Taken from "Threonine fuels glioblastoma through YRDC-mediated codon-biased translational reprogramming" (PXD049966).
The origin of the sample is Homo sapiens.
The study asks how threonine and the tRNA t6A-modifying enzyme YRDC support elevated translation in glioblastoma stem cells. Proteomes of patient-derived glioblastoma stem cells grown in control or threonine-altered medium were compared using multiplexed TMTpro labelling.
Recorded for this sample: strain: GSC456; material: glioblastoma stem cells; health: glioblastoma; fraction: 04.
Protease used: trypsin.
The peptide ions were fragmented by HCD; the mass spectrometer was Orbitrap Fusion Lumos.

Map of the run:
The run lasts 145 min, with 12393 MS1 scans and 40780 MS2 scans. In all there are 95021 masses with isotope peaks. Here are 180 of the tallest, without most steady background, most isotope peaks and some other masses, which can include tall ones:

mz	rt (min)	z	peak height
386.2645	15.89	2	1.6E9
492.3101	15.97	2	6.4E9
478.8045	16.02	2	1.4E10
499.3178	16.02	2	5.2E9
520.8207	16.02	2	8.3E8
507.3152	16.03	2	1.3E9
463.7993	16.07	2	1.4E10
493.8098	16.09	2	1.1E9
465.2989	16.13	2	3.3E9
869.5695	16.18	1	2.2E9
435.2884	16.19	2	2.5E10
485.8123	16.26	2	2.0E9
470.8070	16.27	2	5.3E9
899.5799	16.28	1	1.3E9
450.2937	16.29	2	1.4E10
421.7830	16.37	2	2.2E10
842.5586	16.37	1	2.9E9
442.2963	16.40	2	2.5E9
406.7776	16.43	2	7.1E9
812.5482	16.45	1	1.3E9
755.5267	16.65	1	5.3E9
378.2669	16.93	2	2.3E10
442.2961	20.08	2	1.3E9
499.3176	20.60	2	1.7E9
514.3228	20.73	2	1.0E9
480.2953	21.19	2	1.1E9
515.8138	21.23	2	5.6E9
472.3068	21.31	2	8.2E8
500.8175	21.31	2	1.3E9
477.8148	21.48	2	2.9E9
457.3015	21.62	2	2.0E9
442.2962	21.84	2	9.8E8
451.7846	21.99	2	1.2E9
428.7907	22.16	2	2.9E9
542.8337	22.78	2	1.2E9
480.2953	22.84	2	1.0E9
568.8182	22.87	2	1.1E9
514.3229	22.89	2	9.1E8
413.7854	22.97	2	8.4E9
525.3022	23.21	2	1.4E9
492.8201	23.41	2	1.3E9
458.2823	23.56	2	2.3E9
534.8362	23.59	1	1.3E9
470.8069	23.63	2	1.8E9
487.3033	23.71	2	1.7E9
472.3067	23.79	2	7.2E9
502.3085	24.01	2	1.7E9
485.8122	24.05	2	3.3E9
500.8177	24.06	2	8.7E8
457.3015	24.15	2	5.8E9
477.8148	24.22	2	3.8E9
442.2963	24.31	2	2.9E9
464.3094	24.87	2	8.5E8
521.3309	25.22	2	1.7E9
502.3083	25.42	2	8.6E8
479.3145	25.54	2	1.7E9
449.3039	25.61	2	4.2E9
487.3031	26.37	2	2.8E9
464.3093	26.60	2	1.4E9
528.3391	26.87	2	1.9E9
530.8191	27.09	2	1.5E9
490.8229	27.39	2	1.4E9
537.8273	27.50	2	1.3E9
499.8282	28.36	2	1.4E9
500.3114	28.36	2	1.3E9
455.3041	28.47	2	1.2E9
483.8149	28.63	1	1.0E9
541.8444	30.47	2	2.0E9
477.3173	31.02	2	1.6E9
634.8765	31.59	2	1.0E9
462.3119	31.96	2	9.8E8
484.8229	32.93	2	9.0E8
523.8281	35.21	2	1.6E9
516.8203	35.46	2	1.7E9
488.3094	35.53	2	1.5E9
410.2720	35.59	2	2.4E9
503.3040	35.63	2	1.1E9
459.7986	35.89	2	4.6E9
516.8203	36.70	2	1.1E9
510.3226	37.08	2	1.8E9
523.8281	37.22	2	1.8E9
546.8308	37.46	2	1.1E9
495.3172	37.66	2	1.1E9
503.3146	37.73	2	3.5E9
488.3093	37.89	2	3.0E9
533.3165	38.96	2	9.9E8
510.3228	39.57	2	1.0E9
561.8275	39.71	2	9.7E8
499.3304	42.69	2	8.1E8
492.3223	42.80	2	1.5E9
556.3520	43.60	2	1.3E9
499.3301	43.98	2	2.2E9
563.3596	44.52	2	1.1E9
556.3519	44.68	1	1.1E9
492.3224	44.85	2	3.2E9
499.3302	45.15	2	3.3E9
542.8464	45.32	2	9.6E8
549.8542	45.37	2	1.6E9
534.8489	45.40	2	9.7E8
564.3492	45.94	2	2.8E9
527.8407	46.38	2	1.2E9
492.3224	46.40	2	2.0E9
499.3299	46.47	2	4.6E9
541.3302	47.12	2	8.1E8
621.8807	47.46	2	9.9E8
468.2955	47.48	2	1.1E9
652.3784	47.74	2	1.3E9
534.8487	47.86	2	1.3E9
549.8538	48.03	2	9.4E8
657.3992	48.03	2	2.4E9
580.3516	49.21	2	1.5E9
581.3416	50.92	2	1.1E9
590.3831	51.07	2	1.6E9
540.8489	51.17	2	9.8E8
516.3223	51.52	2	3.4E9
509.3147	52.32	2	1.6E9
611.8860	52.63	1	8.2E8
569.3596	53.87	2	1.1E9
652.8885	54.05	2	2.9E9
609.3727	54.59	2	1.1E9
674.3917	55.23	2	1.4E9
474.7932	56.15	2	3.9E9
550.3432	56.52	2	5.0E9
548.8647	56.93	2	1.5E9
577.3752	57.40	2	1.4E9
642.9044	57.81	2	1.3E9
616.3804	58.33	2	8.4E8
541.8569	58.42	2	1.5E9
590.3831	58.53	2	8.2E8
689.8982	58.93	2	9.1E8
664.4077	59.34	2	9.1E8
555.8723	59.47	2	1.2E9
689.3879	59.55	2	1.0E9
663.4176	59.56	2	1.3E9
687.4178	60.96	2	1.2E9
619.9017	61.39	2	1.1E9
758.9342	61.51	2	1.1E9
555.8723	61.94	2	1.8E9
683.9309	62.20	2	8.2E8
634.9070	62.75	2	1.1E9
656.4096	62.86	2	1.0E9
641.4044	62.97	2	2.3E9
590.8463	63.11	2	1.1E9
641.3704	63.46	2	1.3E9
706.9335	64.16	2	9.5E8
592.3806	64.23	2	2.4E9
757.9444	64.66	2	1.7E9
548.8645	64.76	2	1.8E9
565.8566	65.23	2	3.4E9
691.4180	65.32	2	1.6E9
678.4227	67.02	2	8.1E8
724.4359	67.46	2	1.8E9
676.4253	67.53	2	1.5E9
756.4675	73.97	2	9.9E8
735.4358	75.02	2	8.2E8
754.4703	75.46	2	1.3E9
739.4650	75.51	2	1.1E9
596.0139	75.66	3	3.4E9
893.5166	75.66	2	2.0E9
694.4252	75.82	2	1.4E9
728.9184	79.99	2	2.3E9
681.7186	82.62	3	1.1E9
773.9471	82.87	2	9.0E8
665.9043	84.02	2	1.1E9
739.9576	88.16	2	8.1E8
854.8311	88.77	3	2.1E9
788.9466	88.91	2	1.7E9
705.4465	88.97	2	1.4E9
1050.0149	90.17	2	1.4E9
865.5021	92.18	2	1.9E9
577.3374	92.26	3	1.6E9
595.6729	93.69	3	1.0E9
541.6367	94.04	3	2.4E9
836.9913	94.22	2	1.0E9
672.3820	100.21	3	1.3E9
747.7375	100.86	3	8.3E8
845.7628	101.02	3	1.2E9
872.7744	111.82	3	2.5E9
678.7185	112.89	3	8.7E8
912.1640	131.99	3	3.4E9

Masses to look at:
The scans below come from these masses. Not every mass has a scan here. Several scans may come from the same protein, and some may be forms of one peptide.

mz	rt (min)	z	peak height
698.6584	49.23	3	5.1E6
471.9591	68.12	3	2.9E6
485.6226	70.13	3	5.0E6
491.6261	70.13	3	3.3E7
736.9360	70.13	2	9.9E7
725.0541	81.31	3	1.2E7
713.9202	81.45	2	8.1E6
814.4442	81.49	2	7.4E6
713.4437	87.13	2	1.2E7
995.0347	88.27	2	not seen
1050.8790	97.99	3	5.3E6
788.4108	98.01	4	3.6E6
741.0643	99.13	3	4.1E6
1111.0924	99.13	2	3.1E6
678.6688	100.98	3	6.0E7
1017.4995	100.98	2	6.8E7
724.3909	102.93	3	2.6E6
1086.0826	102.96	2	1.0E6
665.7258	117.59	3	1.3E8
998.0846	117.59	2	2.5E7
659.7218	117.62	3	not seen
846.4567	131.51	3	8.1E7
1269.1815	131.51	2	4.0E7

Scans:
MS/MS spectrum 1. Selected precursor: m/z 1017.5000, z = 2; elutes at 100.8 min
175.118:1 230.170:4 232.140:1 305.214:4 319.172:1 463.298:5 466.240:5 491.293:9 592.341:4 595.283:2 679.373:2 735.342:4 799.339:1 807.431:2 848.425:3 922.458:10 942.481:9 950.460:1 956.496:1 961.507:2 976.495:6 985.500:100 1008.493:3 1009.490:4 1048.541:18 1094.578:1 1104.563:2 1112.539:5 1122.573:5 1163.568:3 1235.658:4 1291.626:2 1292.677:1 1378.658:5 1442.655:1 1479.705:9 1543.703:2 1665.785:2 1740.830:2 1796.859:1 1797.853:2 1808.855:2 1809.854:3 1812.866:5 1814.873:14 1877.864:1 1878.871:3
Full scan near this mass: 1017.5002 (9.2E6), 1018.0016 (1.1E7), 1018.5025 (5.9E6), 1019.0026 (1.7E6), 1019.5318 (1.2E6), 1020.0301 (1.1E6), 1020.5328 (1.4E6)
Identified fragments: {"175.118": "y1+", "232.140": "y2+", "305.214": "cleaved tag", "319.172": "y3+", "463.298": "a1+", "466.240": "y4+", "491.293": "b1+", "592.341": "b2+", "595.283": "y5+", "679.373": "b3+", "735.342": "y7-CH4SO+", "799.339": "y7+", "807.431": "b4+", "848.425": "y8-CH4SO+", "922.458": "b5+", "961.507": "y9-CH4SO+", "985.500": "parent-CH4SO++", "1008.493": "parent-H2O++", "1009.490": "b6+", "1048.541": "y10-CH4SO+", "1094.578": "a7+", "1104.563": "b7-H2O+", "1112.539": "y10+", "1122.573": "b7+", "1163.568": "y11-CH4SO+", "1235.658": "b8+", "1291.626": "y12-CH4SO+", "1292.677": "b9+", "1378.658": "y13-CH4SO+", "1442.655": "y13+", "1479.705": "y14-CH4SO+", "1543.703": "y14+"}
Match: (tmtpro)-WTSQDSLLGM(ox)EFSGR, firm, 99%

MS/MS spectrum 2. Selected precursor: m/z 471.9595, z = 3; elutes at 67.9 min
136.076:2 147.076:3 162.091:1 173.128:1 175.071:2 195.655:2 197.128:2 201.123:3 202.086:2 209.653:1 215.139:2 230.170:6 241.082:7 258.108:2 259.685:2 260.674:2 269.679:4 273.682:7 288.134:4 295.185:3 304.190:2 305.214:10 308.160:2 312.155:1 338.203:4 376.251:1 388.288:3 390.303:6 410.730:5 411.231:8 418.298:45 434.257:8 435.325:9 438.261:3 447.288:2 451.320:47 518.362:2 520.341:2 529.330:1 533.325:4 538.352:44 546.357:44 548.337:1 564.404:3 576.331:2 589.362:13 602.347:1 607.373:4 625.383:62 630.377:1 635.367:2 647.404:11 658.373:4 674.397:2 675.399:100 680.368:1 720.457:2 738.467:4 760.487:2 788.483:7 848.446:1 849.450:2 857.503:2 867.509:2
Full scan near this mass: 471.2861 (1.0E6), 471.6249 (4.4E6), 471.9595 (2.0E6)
Identified fragments: {"147.076": "SS-CO internal", "173.128": "LS-CO internal", "175.071": "SS internal", "201.123": "LS internal", "258.108": "QE internal", "260.674": "y2-H2O++", "269.679": "y2++", "304.190": "y3-H2O++", "305.214": "cleaved tag", "390.303": "a1+", "418.298": "b1+", "434.257": "y5++", "451.320": "y1+", "518.362": "a2+", "520.341": "y2-H2O+", "529.330": "b2-NH3+", "538.352": "y2+", "546.357": "b2+", "607.373": "y3-H2O+", "625.383": "y3+", "647.404": "a3+", "658.373": "b3-NH3+", "675.399": "b3+", "720.457": "y4-H2O+", "738.467": "y4+", "760.487": "a4+", "788.483": "b4+", "857.503": "b5-H2O+", "867.509": "y5+"}
Match: (tmtpro)-LQELSSK(tmtpro) isolated at M+1, firm, 99%

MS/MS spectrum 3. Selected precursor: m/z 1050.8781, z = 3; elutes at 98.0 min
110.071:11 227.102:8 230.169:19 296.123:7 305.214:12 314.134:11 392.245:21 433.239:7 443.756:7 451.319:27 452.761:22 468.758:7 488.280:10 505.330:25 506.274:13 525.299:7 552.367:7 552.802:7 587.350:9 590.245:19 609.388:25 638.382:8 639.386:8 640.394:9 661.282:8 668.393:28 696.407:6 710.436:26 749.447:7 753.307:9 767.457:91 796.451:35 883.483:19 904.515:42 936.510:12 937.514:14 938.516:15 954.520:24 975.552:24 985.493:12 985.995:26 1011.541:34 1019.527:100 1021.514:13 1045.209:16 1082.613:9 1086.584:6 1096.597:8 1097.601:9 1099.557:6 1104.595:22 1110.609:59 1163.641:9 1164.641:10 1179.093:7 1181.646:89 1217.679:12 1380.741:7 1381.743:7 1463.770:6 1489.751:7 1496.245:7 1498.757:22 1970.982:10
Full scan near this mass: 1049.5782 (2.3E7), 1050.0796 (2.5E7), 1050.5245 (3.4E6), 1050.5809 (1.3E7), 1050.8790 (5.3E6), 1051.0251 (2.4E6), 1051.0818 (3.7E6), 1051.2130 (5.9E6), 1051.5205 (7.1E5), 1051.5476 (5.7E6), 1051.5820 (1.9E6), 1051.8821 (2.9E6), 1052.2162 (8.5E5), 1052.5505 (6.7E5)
Identified fragments: {"110.071": "imm H", "227.102": "PE internal", "296.123": "PES-H2O internal", "305.214": "cleaved tag", "314.134": "PES internal", "392.245": "b1+", "443.756": "y6-H2O++", "451.319": "y1+", "452.761": "y6++", "488.280": "y7++", "505.330": "b2+", "552.367": "y2+", "552.802": "y8++", "590.245": "PESFE internal", "609.388": "y3+", "640.394": "a3+", "668.393": "b3+", "710.436": "y4+", "749.447": "y5-H2O+", "753.307": "PESFEY internal", "767.457": "y5+", "796.451": "b4+", "883.483": "b5+", "904.515": "y6+", "936.510": "b6-H2O+", "937.514": "b6-H2O+ iso1", "938.516": "b6-H2O+ iso2", "954.520": "b6+", "975.552": "y7+", "985.493": "y15++", "985.995": "y15++ iso1", "1011.541": "b7+", "1045.209": "parent-NH3+++", "1082.613": "a8+", "1086.584": "y8-H2O+", "1104.595": "y8+", "1110.609": "b8+", "1163.641": "b9-H2O+", "1164.641": "b9-H2O+ iso1", "1181.646": "b9+", "1217.679": "y9+", "1380.741": "y10+", "1381.743": "y10+ iso1"}
Match: (tmtpro)-SLYQSAGVAPESFEYIEAHGTGTK(tmtpro), firm, 99%

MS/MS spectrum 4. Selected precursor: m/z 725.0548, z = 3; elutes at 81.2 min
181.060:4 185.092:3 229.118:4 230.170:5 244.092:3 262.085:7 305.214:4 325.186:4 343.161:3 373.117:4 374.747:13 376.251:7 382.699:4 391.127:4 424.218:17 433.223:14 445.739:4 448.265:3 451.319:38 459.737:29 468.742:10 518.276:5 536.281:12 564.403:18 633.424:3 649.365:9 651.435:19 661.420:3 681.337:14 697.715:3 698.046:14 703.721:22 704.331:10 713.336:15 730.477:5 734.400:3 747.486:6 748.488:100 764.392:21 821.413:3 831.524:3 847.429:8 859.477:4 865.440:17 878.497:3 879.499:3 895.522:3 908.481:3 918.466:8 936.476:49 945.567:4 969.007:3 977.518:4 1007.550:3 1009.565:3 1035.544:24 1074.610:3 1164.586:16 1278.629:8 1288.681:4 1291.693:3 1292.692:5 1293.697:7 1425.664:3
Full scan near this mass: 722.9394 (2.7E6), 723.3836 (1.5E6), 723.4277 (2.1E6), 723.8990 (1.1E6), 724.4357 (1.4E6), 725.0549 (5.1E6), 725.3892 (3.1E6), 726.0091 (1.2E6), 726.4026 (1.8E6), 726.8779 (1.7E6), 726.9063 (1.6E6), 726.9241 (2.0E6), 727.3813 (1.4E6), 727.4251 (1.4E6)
Identified fragments: {"185.092": "PS internal", "229.118": "LD internal", "244.092": "EN internal", "262.085": "NM(ox) internal", "305.214": "cleaved tag", "343.161": "VEN internal", "373.117": "ENM(ox)-H2O internal", "374.747": "y4++", "376.251": "b1+", "391.127": "ENM(ox) internal", "448.265": "y5++", "451.319": "y1+", "518.276": "b2-H2O+", "536.281": "b2+", "564.403": "y2+", "633.424": "y3-H2O+", "649.365": "b3+", "651.435": "y3+", "703.721": "parent-CH4SO+++", "730.477": "y4-H2O+", "748.488": "y4+", "764.392": "b4+", "831.524": "y5-CH4SO+", "847.429": "b5-H2O+", "865.440": "b5+", "878.497": "y5-NH3+", "895.522": "y5+", "908.481": "a6+", "918.466": "b6-H2O+", "936.476": "b6+", "945.567": "y6-CH4SO+", "1007.550": "a7+", "1009.565": "y6+", "1035.544": "b7+", "1074.610": "y7-CH4SO+", "1164.586": "b8+", "1278.629": "b9+", "1291.693": "y9-NH3+", "1425.664": "b10+"}
Match: (tmtpro)-AC(cam)LDTAVENM(ox)PSLK(tmtpro), firm, 99%

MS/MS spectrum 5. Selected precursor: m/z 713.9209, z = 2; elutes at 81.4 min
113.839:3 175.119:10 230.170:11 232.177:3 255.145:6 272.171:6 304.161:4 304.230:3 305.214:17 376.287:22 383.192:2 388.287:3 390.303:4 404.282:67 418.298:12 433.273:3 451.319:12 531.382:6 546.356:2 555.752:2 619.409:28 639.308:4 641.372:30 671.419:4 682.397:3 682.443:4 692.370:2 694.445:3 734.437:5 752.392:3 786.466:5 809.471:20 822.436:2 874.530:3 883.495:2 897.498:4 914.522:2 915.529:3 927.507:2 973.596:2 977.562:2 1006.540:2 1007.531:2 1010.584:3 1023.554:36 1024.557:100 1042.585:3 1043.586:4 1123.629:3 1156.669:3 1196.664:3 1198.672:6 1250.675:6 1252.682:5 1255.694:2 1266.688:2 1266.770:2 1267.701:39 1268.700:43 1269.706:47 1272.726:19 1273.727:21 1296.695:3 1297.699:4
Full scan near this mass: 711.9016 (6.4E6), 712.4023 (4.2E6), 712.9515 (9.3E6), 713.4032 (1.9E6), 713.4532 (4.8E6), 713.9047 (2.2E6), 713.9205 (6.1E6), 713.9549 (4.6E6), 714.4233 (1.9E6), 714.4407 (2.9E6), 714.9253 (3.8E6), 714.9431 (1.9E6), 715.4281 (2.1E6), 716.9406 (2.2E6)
Identified fragments: {"175.119": "y1+", "255.145": "y2-NH3+", "272.171": "y2+", "305.214": "cleaved tag", "376.287": "a1+", "383.192": "PGLD internal", "404.282": "b1+", "641.372": "y6+", "786.466": "b5+", "914.522": "b7+", "1023.554": "y10+", "1042.585": "b8+"}
Match: (tmtpro)-VPGLDGAQIPR, firm, 99%

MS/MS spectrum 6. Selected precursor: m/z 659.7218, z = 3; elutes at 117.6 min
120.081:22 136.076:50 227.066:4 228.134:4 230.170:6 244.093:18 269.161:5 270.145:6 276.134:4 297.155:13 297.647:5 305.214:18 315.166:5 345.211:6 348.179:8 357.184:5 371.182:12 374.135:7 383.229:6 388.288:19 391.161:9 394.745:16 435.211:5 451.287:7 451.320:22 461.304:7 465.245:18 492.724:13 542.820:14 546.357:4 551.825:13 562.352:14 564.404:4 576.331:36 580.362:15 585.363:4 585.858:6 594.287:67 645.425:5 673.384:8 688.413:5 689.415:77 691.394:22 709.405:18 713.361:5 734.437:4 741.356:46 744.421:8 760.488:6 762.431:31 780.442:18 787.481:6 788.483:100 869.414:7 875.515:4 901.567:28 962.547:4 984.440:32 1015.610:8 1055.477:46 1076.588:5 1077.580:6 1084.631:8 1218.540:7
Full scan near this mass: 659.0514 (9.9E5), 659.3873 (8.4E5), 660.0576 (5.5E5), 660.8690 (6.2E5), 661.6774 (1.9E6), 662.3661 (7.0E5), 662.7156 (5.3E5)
Identified fragments: -
Match: none found

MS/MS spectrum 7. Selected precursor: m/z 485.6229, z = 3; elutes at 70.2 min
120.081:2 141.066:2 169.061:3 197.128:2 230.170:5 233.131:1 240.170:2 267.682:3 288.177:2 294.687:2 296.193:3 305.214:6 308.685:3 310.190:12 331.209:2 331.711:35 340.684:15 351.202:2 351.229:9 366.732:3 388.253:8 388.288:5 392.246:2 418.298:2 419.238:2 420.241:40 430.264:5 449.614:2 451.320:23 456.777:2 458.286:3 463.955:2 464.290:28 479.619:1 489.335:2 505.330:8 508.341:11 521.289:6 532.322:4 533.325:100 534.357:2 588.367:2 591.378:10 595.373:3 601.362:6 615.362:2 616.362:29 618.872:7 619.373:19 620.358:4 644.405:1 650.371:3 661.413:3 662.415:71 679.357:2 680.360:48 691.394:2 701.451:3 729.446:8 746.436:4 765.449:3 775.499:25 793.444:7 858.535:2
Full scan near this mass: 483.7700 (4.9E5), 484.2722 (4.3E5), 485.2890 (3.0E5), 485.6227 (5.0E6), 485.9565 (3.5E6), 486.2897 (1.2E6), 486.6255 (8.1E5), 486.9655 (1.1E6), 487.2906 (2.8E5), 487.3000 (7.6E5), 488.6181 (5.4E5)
Identified fragments: {"141.066": "T(-h2o)G internal", "296.193": "y3++", "305.214": "cleaved tag", "331.711": "y4++", "388.253": "y5++", "392.246": "a1+", "420.241": "b1+", "451.320": "y1+", "464.290": "parent-CH4SO+++", "479.619": "parent-H2O+++", "505.330": "a2+", "508.341": "y2+", "533.325": "b2+", "591.378": "y3+", "616.362": "b3-CH4SO+", "644.405": "y4-H2O+", "662.415": "y4+", "680.360": "b3+", "729.446": "b4-CH4SO+", "765.449": "a4+", "775.499": "y5+", "793.444": "b4+", "858.535": "y6-CH4SO+"}
Match: (tmtpro)-DIM(ox)LAT(-h2o)GK(tmtpro), good, 90%

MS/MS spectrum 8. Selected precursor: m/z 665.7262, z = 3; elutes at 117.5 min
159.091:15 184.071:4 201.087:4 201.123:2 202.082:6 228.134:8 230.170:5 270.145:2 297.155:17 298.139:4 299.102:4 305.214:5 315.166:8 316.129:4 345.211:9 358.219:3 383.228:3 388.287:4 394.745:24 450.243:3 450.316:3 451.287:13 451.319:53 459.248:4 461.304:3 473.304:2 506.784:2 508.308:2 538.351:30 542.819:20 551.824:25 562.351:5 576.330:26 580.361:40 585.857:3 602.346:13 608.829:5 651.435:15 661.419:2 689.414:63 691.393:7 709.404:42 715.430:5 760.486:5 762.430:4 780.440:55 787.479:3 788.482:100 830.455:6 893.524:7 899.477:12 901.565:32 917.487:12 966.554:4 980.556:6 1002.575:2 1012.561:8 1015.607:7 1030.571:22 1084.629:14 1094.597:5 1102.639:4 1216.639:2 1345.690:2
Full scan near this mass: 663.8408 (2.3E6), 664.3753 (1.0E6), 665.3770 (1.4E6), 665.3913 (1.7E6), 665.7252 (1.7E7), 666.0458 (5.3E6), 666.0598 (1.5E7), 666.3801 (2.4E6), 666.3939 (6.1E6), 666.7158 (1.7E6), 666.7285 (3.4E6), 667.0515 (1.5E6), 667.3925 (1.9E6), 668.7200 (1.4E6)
Identified fragments: {"184.071": "NS-H2O internal", "201.087": "AE internal", "201.123": "SL internal", "202.082": "NS internal", "228.134": "LN internal", "297.155": "LNS-H2O internal", "305.214": "cleaved tag", "315.166": "LNS internal", "451.319": "y1+", "461.304": "b2+", "562.351": "y2-H2O+", "576.330": "b3+", "580.361": "y2+", "661.419": "a4+", "689.414": "b4+", "691.393": "y3-H2O+", "709.404": "y3+", "760.486": "a5+", "762.430": "y4-H2O+", "780.440": "y4+", "788.482": "b5+", "893.524": "y5+", "901.565": "b6+", "980.556": "y6+", "1015.607": "b7+", "1084.629": "b8-H2O+", "1094.597": "y7+", "1102.639": "b8+"}
Match: (tmtpro)-GVDLVLNSLAEEK(tmtpro), firm, 99%

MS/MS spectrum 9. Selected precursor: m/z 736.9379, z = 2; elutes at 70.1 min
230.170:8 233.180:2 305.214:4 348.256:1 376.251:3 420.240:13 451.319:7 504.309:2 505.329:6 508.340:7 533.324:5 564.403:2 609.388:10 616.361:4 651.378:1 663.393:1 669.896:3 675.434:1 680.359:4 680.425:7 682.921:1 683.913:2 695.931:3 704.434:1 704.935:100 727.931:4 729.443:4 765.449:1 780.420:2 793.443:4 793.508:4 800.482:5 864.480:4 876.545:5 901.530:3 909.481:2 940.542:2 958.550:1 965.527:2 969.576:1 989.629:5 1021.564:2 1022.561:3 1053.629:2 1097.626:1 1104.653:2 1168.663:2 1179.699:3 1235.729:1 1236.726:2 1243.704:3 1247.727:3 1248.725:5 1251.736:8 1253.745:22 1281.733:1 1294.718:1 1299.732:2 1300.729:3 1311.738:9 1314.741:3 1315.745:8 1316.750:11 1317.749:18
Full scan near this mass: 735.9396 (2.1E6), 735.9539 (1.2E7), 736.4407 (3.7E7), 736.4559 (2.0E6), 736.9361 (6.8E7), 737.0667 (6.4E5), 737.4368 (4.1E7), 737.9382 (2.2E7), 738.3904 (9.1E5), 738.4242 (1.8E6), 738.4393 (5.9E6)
Compared with scan 7, the neutral mass is about 18.01 Da heavier. Recurring here: that scan's b1+, b2+, b3+, b4+, y1+ and y2+. Shifted by that mass: that scan's y3+ to 609.388, y4+ to 680.425, y5+ to 793.508.
Identified fragments: {"305.214": "cleaved tag", "420.240": "b1+", "451.319": "y1+", "505.329": "a2+", "508.340": "y2+", "533.324": "b2+", "609.388": "y3+", "616.361": "b3-CH4SO+", "663.393": "y4-NH3+", "680.359": "b3+", "680.425": "y4+", "704.935": "parent-CH4SO++", "727.931": "parent-H2O++", "729.443": "b4-CH4SO+", "765.449": "a4+", "793.443": "b4+", "793.508": "y5+", "800.482": "b5-CH4SO+", "864.480": "b5+", "876.545": "y6-CH4SO+", "901.530": "b6-CH4SO+", "940.542": "y6+", "958.550": "b7-CH4SO+", "965.527": "b6+", "989.629": "y7-CH4SO+", "1053.629": "y7+"}
Match: (tmtpro)-DIM(ox)LATGK(tmtpro), firm, 99%

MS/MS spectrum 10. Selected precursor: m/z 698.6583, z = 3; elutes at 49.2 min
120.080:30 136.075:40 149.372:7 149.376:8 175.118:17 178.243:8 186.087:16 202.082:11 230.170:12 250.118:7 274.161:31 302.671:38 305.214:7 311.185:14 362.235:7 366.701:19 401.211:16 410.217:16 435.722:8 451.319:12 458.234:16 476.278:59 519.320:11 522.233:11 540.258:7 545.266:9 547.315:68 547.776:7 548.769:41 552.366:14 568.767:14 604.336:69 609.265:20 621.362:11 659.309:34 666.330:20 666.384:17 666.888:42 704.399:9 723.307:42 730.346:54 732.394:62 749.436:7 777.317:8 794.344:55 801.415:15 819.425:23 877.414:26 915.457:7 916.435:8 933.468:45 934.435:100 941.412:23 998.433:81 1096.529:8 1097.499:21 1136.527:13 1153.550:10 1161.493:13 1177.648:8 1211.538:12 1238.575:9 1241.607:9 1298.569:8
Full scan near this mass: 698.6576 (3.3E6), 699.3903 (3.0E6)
Identified fragments: {"120.080": "imm F", "136.075": "imm Y", "175.118": "y1+", "186.087": "NA internal", "202.082": "SN internal", "305.214": "cleaved tag", "362.235": "b1+", "458.234": "y4-CH4SO+", "476.278": "b2+", "519.320": "a3+", "522.233": "y4+", "545.266": "y5-CH4SO+", "547.315": "b3+", "604.336": "b4+", "609.265": "y5+", "659.309": "y6-CH4SO+", "704.399": "a5+", "723.307": "y6+", "730.346": "y7-CH4SO+", "732.394": "b5+", "777.317": "y7-NH3+", "794.344": "y7+", "801.415": "b6-H2O+", "819.425": "b6+", "877.414": "y8-CH4SO+", "915.457": "b7-H2O+", "916.435": "b7-NH3+", "933.468": "b7+", "934.435": "y9-CH4SO+", "941.412": "y8+", "998.433": "y9+", "1096.529": "b8+", "1097.499": "y10-CH4SO+", "1136.527": "b9-NH3+", "1153.550": "b9+", "1161.493": "y10+", "1211.538": "y11-CH4SO+", "1298.569": "y12-CH4SO+"}
Match: (tmtpro)-GNAGQSNYGFANSAM(ox)ER, firm, 99%

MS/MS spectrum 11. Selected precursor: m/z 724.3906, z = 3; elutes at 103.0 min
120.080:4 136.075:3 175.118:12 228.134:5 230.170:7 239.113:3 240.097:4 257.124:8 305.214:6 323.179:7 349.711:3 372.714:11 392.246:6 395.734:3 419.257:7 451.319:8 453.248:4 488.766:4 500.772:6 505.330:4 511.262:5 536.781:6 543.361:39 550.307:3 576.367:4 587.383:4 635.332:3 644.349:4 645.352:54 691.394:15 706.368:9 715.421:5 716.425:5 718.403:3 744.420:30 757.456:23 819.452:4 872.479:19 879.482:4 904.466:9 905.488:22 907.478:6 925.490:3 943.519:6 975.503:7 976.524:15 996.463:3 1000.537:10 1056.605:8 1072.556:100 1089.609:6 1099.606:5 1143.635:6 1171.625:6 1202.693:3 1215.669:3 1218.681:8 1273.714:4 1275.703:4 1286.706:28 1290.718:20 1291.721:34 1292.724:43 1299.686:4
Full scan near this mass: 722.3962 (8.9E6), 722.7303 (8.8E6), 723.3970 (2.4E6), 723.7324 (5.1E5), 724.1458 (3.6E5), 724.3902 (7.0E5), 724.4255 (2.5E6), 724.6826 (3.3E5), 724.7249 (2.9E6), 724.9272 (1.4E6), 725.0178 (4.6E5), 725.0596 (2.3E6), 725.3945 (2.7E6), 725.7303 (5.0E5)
Identified fragments: {"120.080": "imm F", "305.214": "cleaved tag", "419.257": "b2+", "453.248": "QQVP internal", "511.262": "PAGER internal", "536.781": "y9++", "645.352": "b4+", "716.425": "a5+", "718.403": "y5+", "744.420": "b5+", "872.479": "b6+", "904.466": "y7+", "975.503": "y8+", "1000.537": "b7+", "1072.556": "y9+", "1099.606": "b8+", "1171.625": "y10+", "1299.686": "y11+"}
Match: (tmtpro)-GGPEVQQVPAGERPLWF, firm, 99%

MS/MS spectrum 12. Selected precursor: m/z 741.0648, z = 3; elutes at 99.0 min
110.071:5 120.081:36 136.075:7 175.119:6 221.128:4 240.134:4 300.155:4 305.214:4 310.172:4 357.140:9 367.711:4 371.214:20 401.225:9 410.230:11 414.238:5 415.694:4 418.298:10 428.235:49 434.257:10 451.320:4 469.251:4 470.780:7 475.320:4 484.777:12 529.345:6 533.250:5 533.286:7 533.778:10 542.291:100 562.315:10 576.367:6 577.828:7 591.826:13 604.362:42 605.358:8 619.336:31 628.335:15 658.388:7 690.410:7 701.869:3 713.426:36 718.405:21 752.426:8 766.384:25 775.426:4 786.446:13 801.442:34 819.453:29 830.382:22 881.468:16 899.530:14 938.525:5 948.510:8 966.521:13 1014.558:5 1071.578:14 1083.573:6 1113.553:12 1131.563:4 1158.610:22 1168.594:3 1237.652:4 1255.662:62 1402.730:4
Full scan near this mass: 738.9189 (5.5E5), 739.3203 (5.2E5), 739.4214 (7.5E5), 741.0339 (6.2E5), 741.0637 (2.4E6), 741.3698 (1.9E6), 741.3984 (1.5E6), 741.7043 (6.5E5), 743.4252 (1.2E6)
Identified fragments: {"120.081": "imm F", "175.119": "y1+", "305.214": "cleaved tag", "357.140": "PSGD internal", "434.257": "b1+", "529.345": "y4+", "562.315": "b2+", "619.336": "b3+", "628.335": "y11++", "658.388": "y5+", "690.410": "a4+", "701.869": "y12++", "718.405": "b4+", "786.446": "y6+", "801.442": "b5-H2O+", "819.453": "b5+", "899.530": "y7+", "938.525": "a6+", "948.510": "b6-H2O+", "966.521": "b6+", "1014.558": "y8+", "1071.578": "y9+", "1158.610": "y10+", "1237.652": "y11-H2O+", "1255.662": "y11+", "1402.730": "y12+"}
Match: (tmtpro)-EQGVTFPSGDIQEQLIR, firm, 99%

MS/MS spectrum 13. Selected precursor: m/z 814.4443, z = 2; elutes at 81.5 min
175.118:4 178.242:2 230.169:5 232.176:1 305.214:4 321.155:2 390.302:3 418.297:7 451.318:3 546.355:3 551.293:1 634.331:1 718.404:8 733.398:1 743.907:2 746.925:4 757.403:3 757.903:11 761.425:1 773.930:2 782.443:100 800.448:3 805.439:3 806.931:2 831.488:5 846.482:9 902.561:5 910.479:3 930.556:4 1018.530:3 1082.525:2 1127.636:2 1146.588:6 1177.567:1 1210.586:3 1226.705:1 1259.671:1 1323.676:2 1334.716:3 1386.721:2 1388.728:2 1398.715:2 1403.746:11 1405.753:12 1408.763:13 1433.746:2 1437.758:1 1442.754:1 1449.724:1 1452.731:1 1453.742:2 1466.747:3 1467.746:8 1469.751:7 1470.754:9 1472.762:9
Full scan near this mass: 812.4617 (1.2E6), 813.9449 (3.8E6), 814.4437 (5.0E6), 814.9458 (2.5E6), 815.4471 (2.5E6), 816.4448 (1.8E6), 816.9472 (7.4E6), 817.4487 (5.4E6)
Identified fragments: {"175.118": "y1+", "305.214": "cleaved tag", "321.155": "y2-NH3+", "390.302": "a1+", "418.297": "b1+", "546.355": "b2+", "551.293": "y4+", "634.331": "y5-CH4SO+", "718.404": "b4+", "733.398": "y6-CH4SO+", "782.443": "parent-CH4SO++", "805.439": "parent-H2O++", "831.488": "b5+", "846.482": "y7-CH4SO+", "902.561": "a6+", "910.479": "y7+", "930.556": "b6+", "1018.530": "y9-CH4SO+", "1082.525": "y9+", "1127.636": "b8-CH4SO+", "1146.588": "y10-CH4SO+", "1210.586": "y10+", "1226.705": "b9-CH4SO+"}
Match: (tmtpro)-LQGDLVM(ox)NVYR, firm, 99%

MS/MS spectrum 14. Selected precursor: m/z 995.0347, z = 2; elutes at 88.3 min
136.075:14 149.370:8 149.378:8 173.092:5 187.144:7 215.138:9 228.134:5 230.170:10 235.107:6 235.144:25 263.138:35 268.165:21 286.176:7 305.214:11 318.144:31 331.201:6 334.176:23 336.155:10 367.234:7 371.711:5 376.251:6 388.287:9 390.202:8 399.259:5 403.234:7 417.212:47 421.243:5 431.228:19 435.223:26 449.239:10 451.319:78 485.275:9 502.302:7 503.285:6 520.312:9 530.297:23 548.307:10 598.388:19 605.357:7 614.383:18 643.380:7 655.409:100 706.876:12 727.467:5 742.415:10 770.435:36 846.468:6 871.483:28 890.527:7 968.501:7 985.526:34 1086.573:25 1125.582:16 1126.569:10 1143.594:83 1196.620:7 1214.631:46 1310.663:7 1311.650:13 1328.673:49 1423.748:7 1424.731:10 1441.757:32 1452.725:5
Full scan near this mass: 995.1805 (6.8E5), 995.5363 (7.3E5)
Identified fragments: {"136.075": "imm Y", "173.092": "AT internal", "187.144": "TI-CO internal", "215.138": "TI internal", "228.134": "LN internal", "235.107": "YA internal", "235.144": "a2+", "263.138": "b2+", "268.165": "ATI-H2O internal", "286.176": "ATI internal", "305.214": "cleaved tag", "318.144": "YAT-H2O internal", "334.176": "b3+", "336.155": "YAT internal", "399.259": "ATIL internal", "417.212": "b4-H2O+", "435.223": "b4+", "449.239": "YATI internal", "451.319": "y1+", "520.312": "a5+", "530.297": "b5-H2O+", "548.307": "b5+", "598.388": "y2+", "643.380": "b6-H2O+", "655.409": "y3+", "770.435": "y4+", "846.468": "b8+", "871.483": "y5+", "968.501": "y6-NH3+", "985.526": "y6+", "1086.573": "y7+", "1125.582": "y8-H2O+", "1126.569": "y8-NH3+", "1143.594": "y8+", "1196.620": "y9-H2O+", "1214.631": "y9+", "1310.663": "y10-H2O+", "1311.650": "y10-NH3+", "1328.673": "y10+", "1423.748": "y11-H2O+", "1424.731": "y11-NH3+", "1441.757": "y11+"}
Match: VYATILNAGTNTDGFK(tmtpro), firm, 99%

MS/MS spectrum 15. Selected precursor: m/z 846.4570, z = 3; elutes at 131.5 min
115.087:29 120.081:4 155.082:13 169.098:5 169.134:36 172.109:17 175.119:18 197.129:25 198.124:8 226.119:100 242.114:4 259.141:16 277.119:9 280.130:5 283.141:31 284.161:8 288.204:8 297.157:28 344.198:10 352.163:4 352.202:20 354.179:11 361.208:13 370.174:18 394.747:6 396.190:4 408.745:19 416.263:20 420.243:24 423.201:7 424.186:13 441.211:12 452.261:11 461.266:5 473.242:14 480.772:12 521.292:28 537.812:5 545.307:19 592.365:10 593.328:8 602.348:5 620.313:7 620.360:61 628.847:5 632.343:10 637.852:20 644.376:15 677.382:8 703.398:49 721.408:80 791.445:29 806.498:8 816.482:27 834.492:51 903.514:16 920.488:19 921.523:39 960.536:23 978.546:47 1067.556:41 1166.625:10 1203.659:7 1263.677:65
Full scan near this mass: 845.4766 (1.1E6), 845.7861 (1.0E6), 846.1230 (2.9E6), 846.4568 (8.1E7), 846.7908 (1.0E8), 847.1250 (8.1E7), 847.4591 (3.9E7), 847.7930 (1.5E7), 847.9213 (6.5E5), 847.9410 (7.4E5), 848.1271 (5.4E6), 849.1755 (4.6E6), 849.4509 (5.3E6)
Identified fragments: {"120.081": "imm F", "155.082": "GP internal", "169.098": "AP internal", "169.134": "PV-CO internal", "175.119": "y1+", "197.129": "PV internal", "198.124": "PQ-CO internal", "226.119": "PQ internal", "242.114": "SGP internal", "277.119": "FE internal", "283.141": "GPQ internal", "288.204": "y2+", "297.157": "PQA internal", "344.198": "PVF internal", "354.179": "GPQA internal", "370.174": "SGPQ internal", "416.263": "y3+", "420.243": "b1+", "424.186": "FEF internal", "473.242": "PVFE internal", "521.292": "b2+", "545.307": "y4+", "592.365": "a3+", "602.348": "b3-H2O+", "620.313": "PVFEF internal", "620.360": "b3+", "632.343": "y10++", "644.376": "y5+", "703.398": "b4-H2O+", "721.408": "b4+", "791.445": "y6+", "806.498": "a5+", "816.482": "b5-H2O+", "834.492": "b5+", "903.514": "b6-H2O+", "920.488": "y7+", "921.523": "b6+", "960.536": "b7-H2O+", "978.546": "b7+", "1067.556": "y8+", "1166.625": "y9+", "1203.659": "b9+", "1263.677": "y10+"}
Match: (tmtpro)-DTVTISGPQAPVFEFVEQLR, firm, 99%

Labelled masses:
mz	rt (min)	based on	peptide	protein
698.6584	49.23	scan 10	(tmtpro)-GNAGQSNYGFANSAM(ox)ER	FASN
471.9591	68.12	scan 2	(tmtpro)-LQELSSK(tmtpro) isolated at M+1	FASN
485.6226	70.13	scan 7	(tmtpro)-DIM(ox)LAT(-h2o)GK(tmtpro)	FASN
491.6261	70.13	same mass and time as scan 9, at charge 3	(tmtpro)-DIM(ox)LATGK(tmtpro)	FASN
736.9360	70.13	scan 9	(tmtpro)-DIM(ox)LATGK(tmtpro)	FASN
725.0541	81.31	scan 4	(tmtpro)-AC(cam)LDTAVENM(ox)PSLK(tmtpro)	FASN
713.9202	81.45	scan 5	(tmtpro)-VPGLDGAQIPR	FASN
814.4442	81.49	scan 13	(tmtpro)-LQGDLVM(ox)NVYR	FASN
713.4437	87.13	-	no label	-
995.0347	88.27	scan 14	VYATILNAGTNTDGFK(tmtpro)	FASN
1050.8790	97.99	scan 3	(tmtpro)-SLYQSAGVAPESFEYIEAHGTGTK(tmtpro)	FASN
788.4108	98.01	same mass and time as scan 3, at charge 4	(tmtpro)-SLYQSAGVAPESFEYIEAHGTGTK(tmtpro)	FASN
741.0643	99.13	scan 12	(tmtpro)-EQGVTFPSGDIQEQLIR	FASN
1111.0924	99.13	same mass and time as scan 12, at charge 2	(tmtpro)-EQGVTFPSGDIQEQLIR	FASN
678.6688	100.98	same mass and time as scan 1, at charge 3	(tmtpro)-WTSQDSLLGM(ox)EFSGR	FASN
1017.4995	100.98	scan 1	(tmtpro)-WTSQDSLLGM(ox)EFSGR	FASN
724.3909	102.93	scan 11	(tmtpro)-GGPEVQQVPAGERPLWF	FASN
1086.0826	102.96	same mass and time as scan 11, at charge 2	(tmtpro)-GGPEVQQVPAGERPLWF	FASN
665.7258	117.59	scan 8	(tmtpro)-GVDLVLNSLAEEK(tmtpro)	FASN
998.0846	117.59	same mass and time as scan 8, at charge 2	(tmtpro)-GVDLVLNSLAEEK(tmtpro)	FASN
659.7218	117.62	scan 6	no label	-
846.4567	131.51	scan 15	(tmtpro)-DTVTISGPQAPVFEFVEQLR	FASN
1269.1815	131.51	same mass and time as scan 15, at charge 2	(tmtpro)-DTVTISGPQAPVFEFVEQLR	FASN

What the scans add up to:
- Scans 1, 2, 3, 4, 5, 7, 8, 9, 10, 11, 12, 13, 14 and 15: 13 peptides of Fatty acid synthase (FASN, P49327). These scans cover residues 242-298, 478-494, 647-666, 1161-1171, 1226-1239, 1497-1507, 1575-1582, 1592-1606, 1740-1752, 2027-2043 and 2187-2193 of its 2511 residues.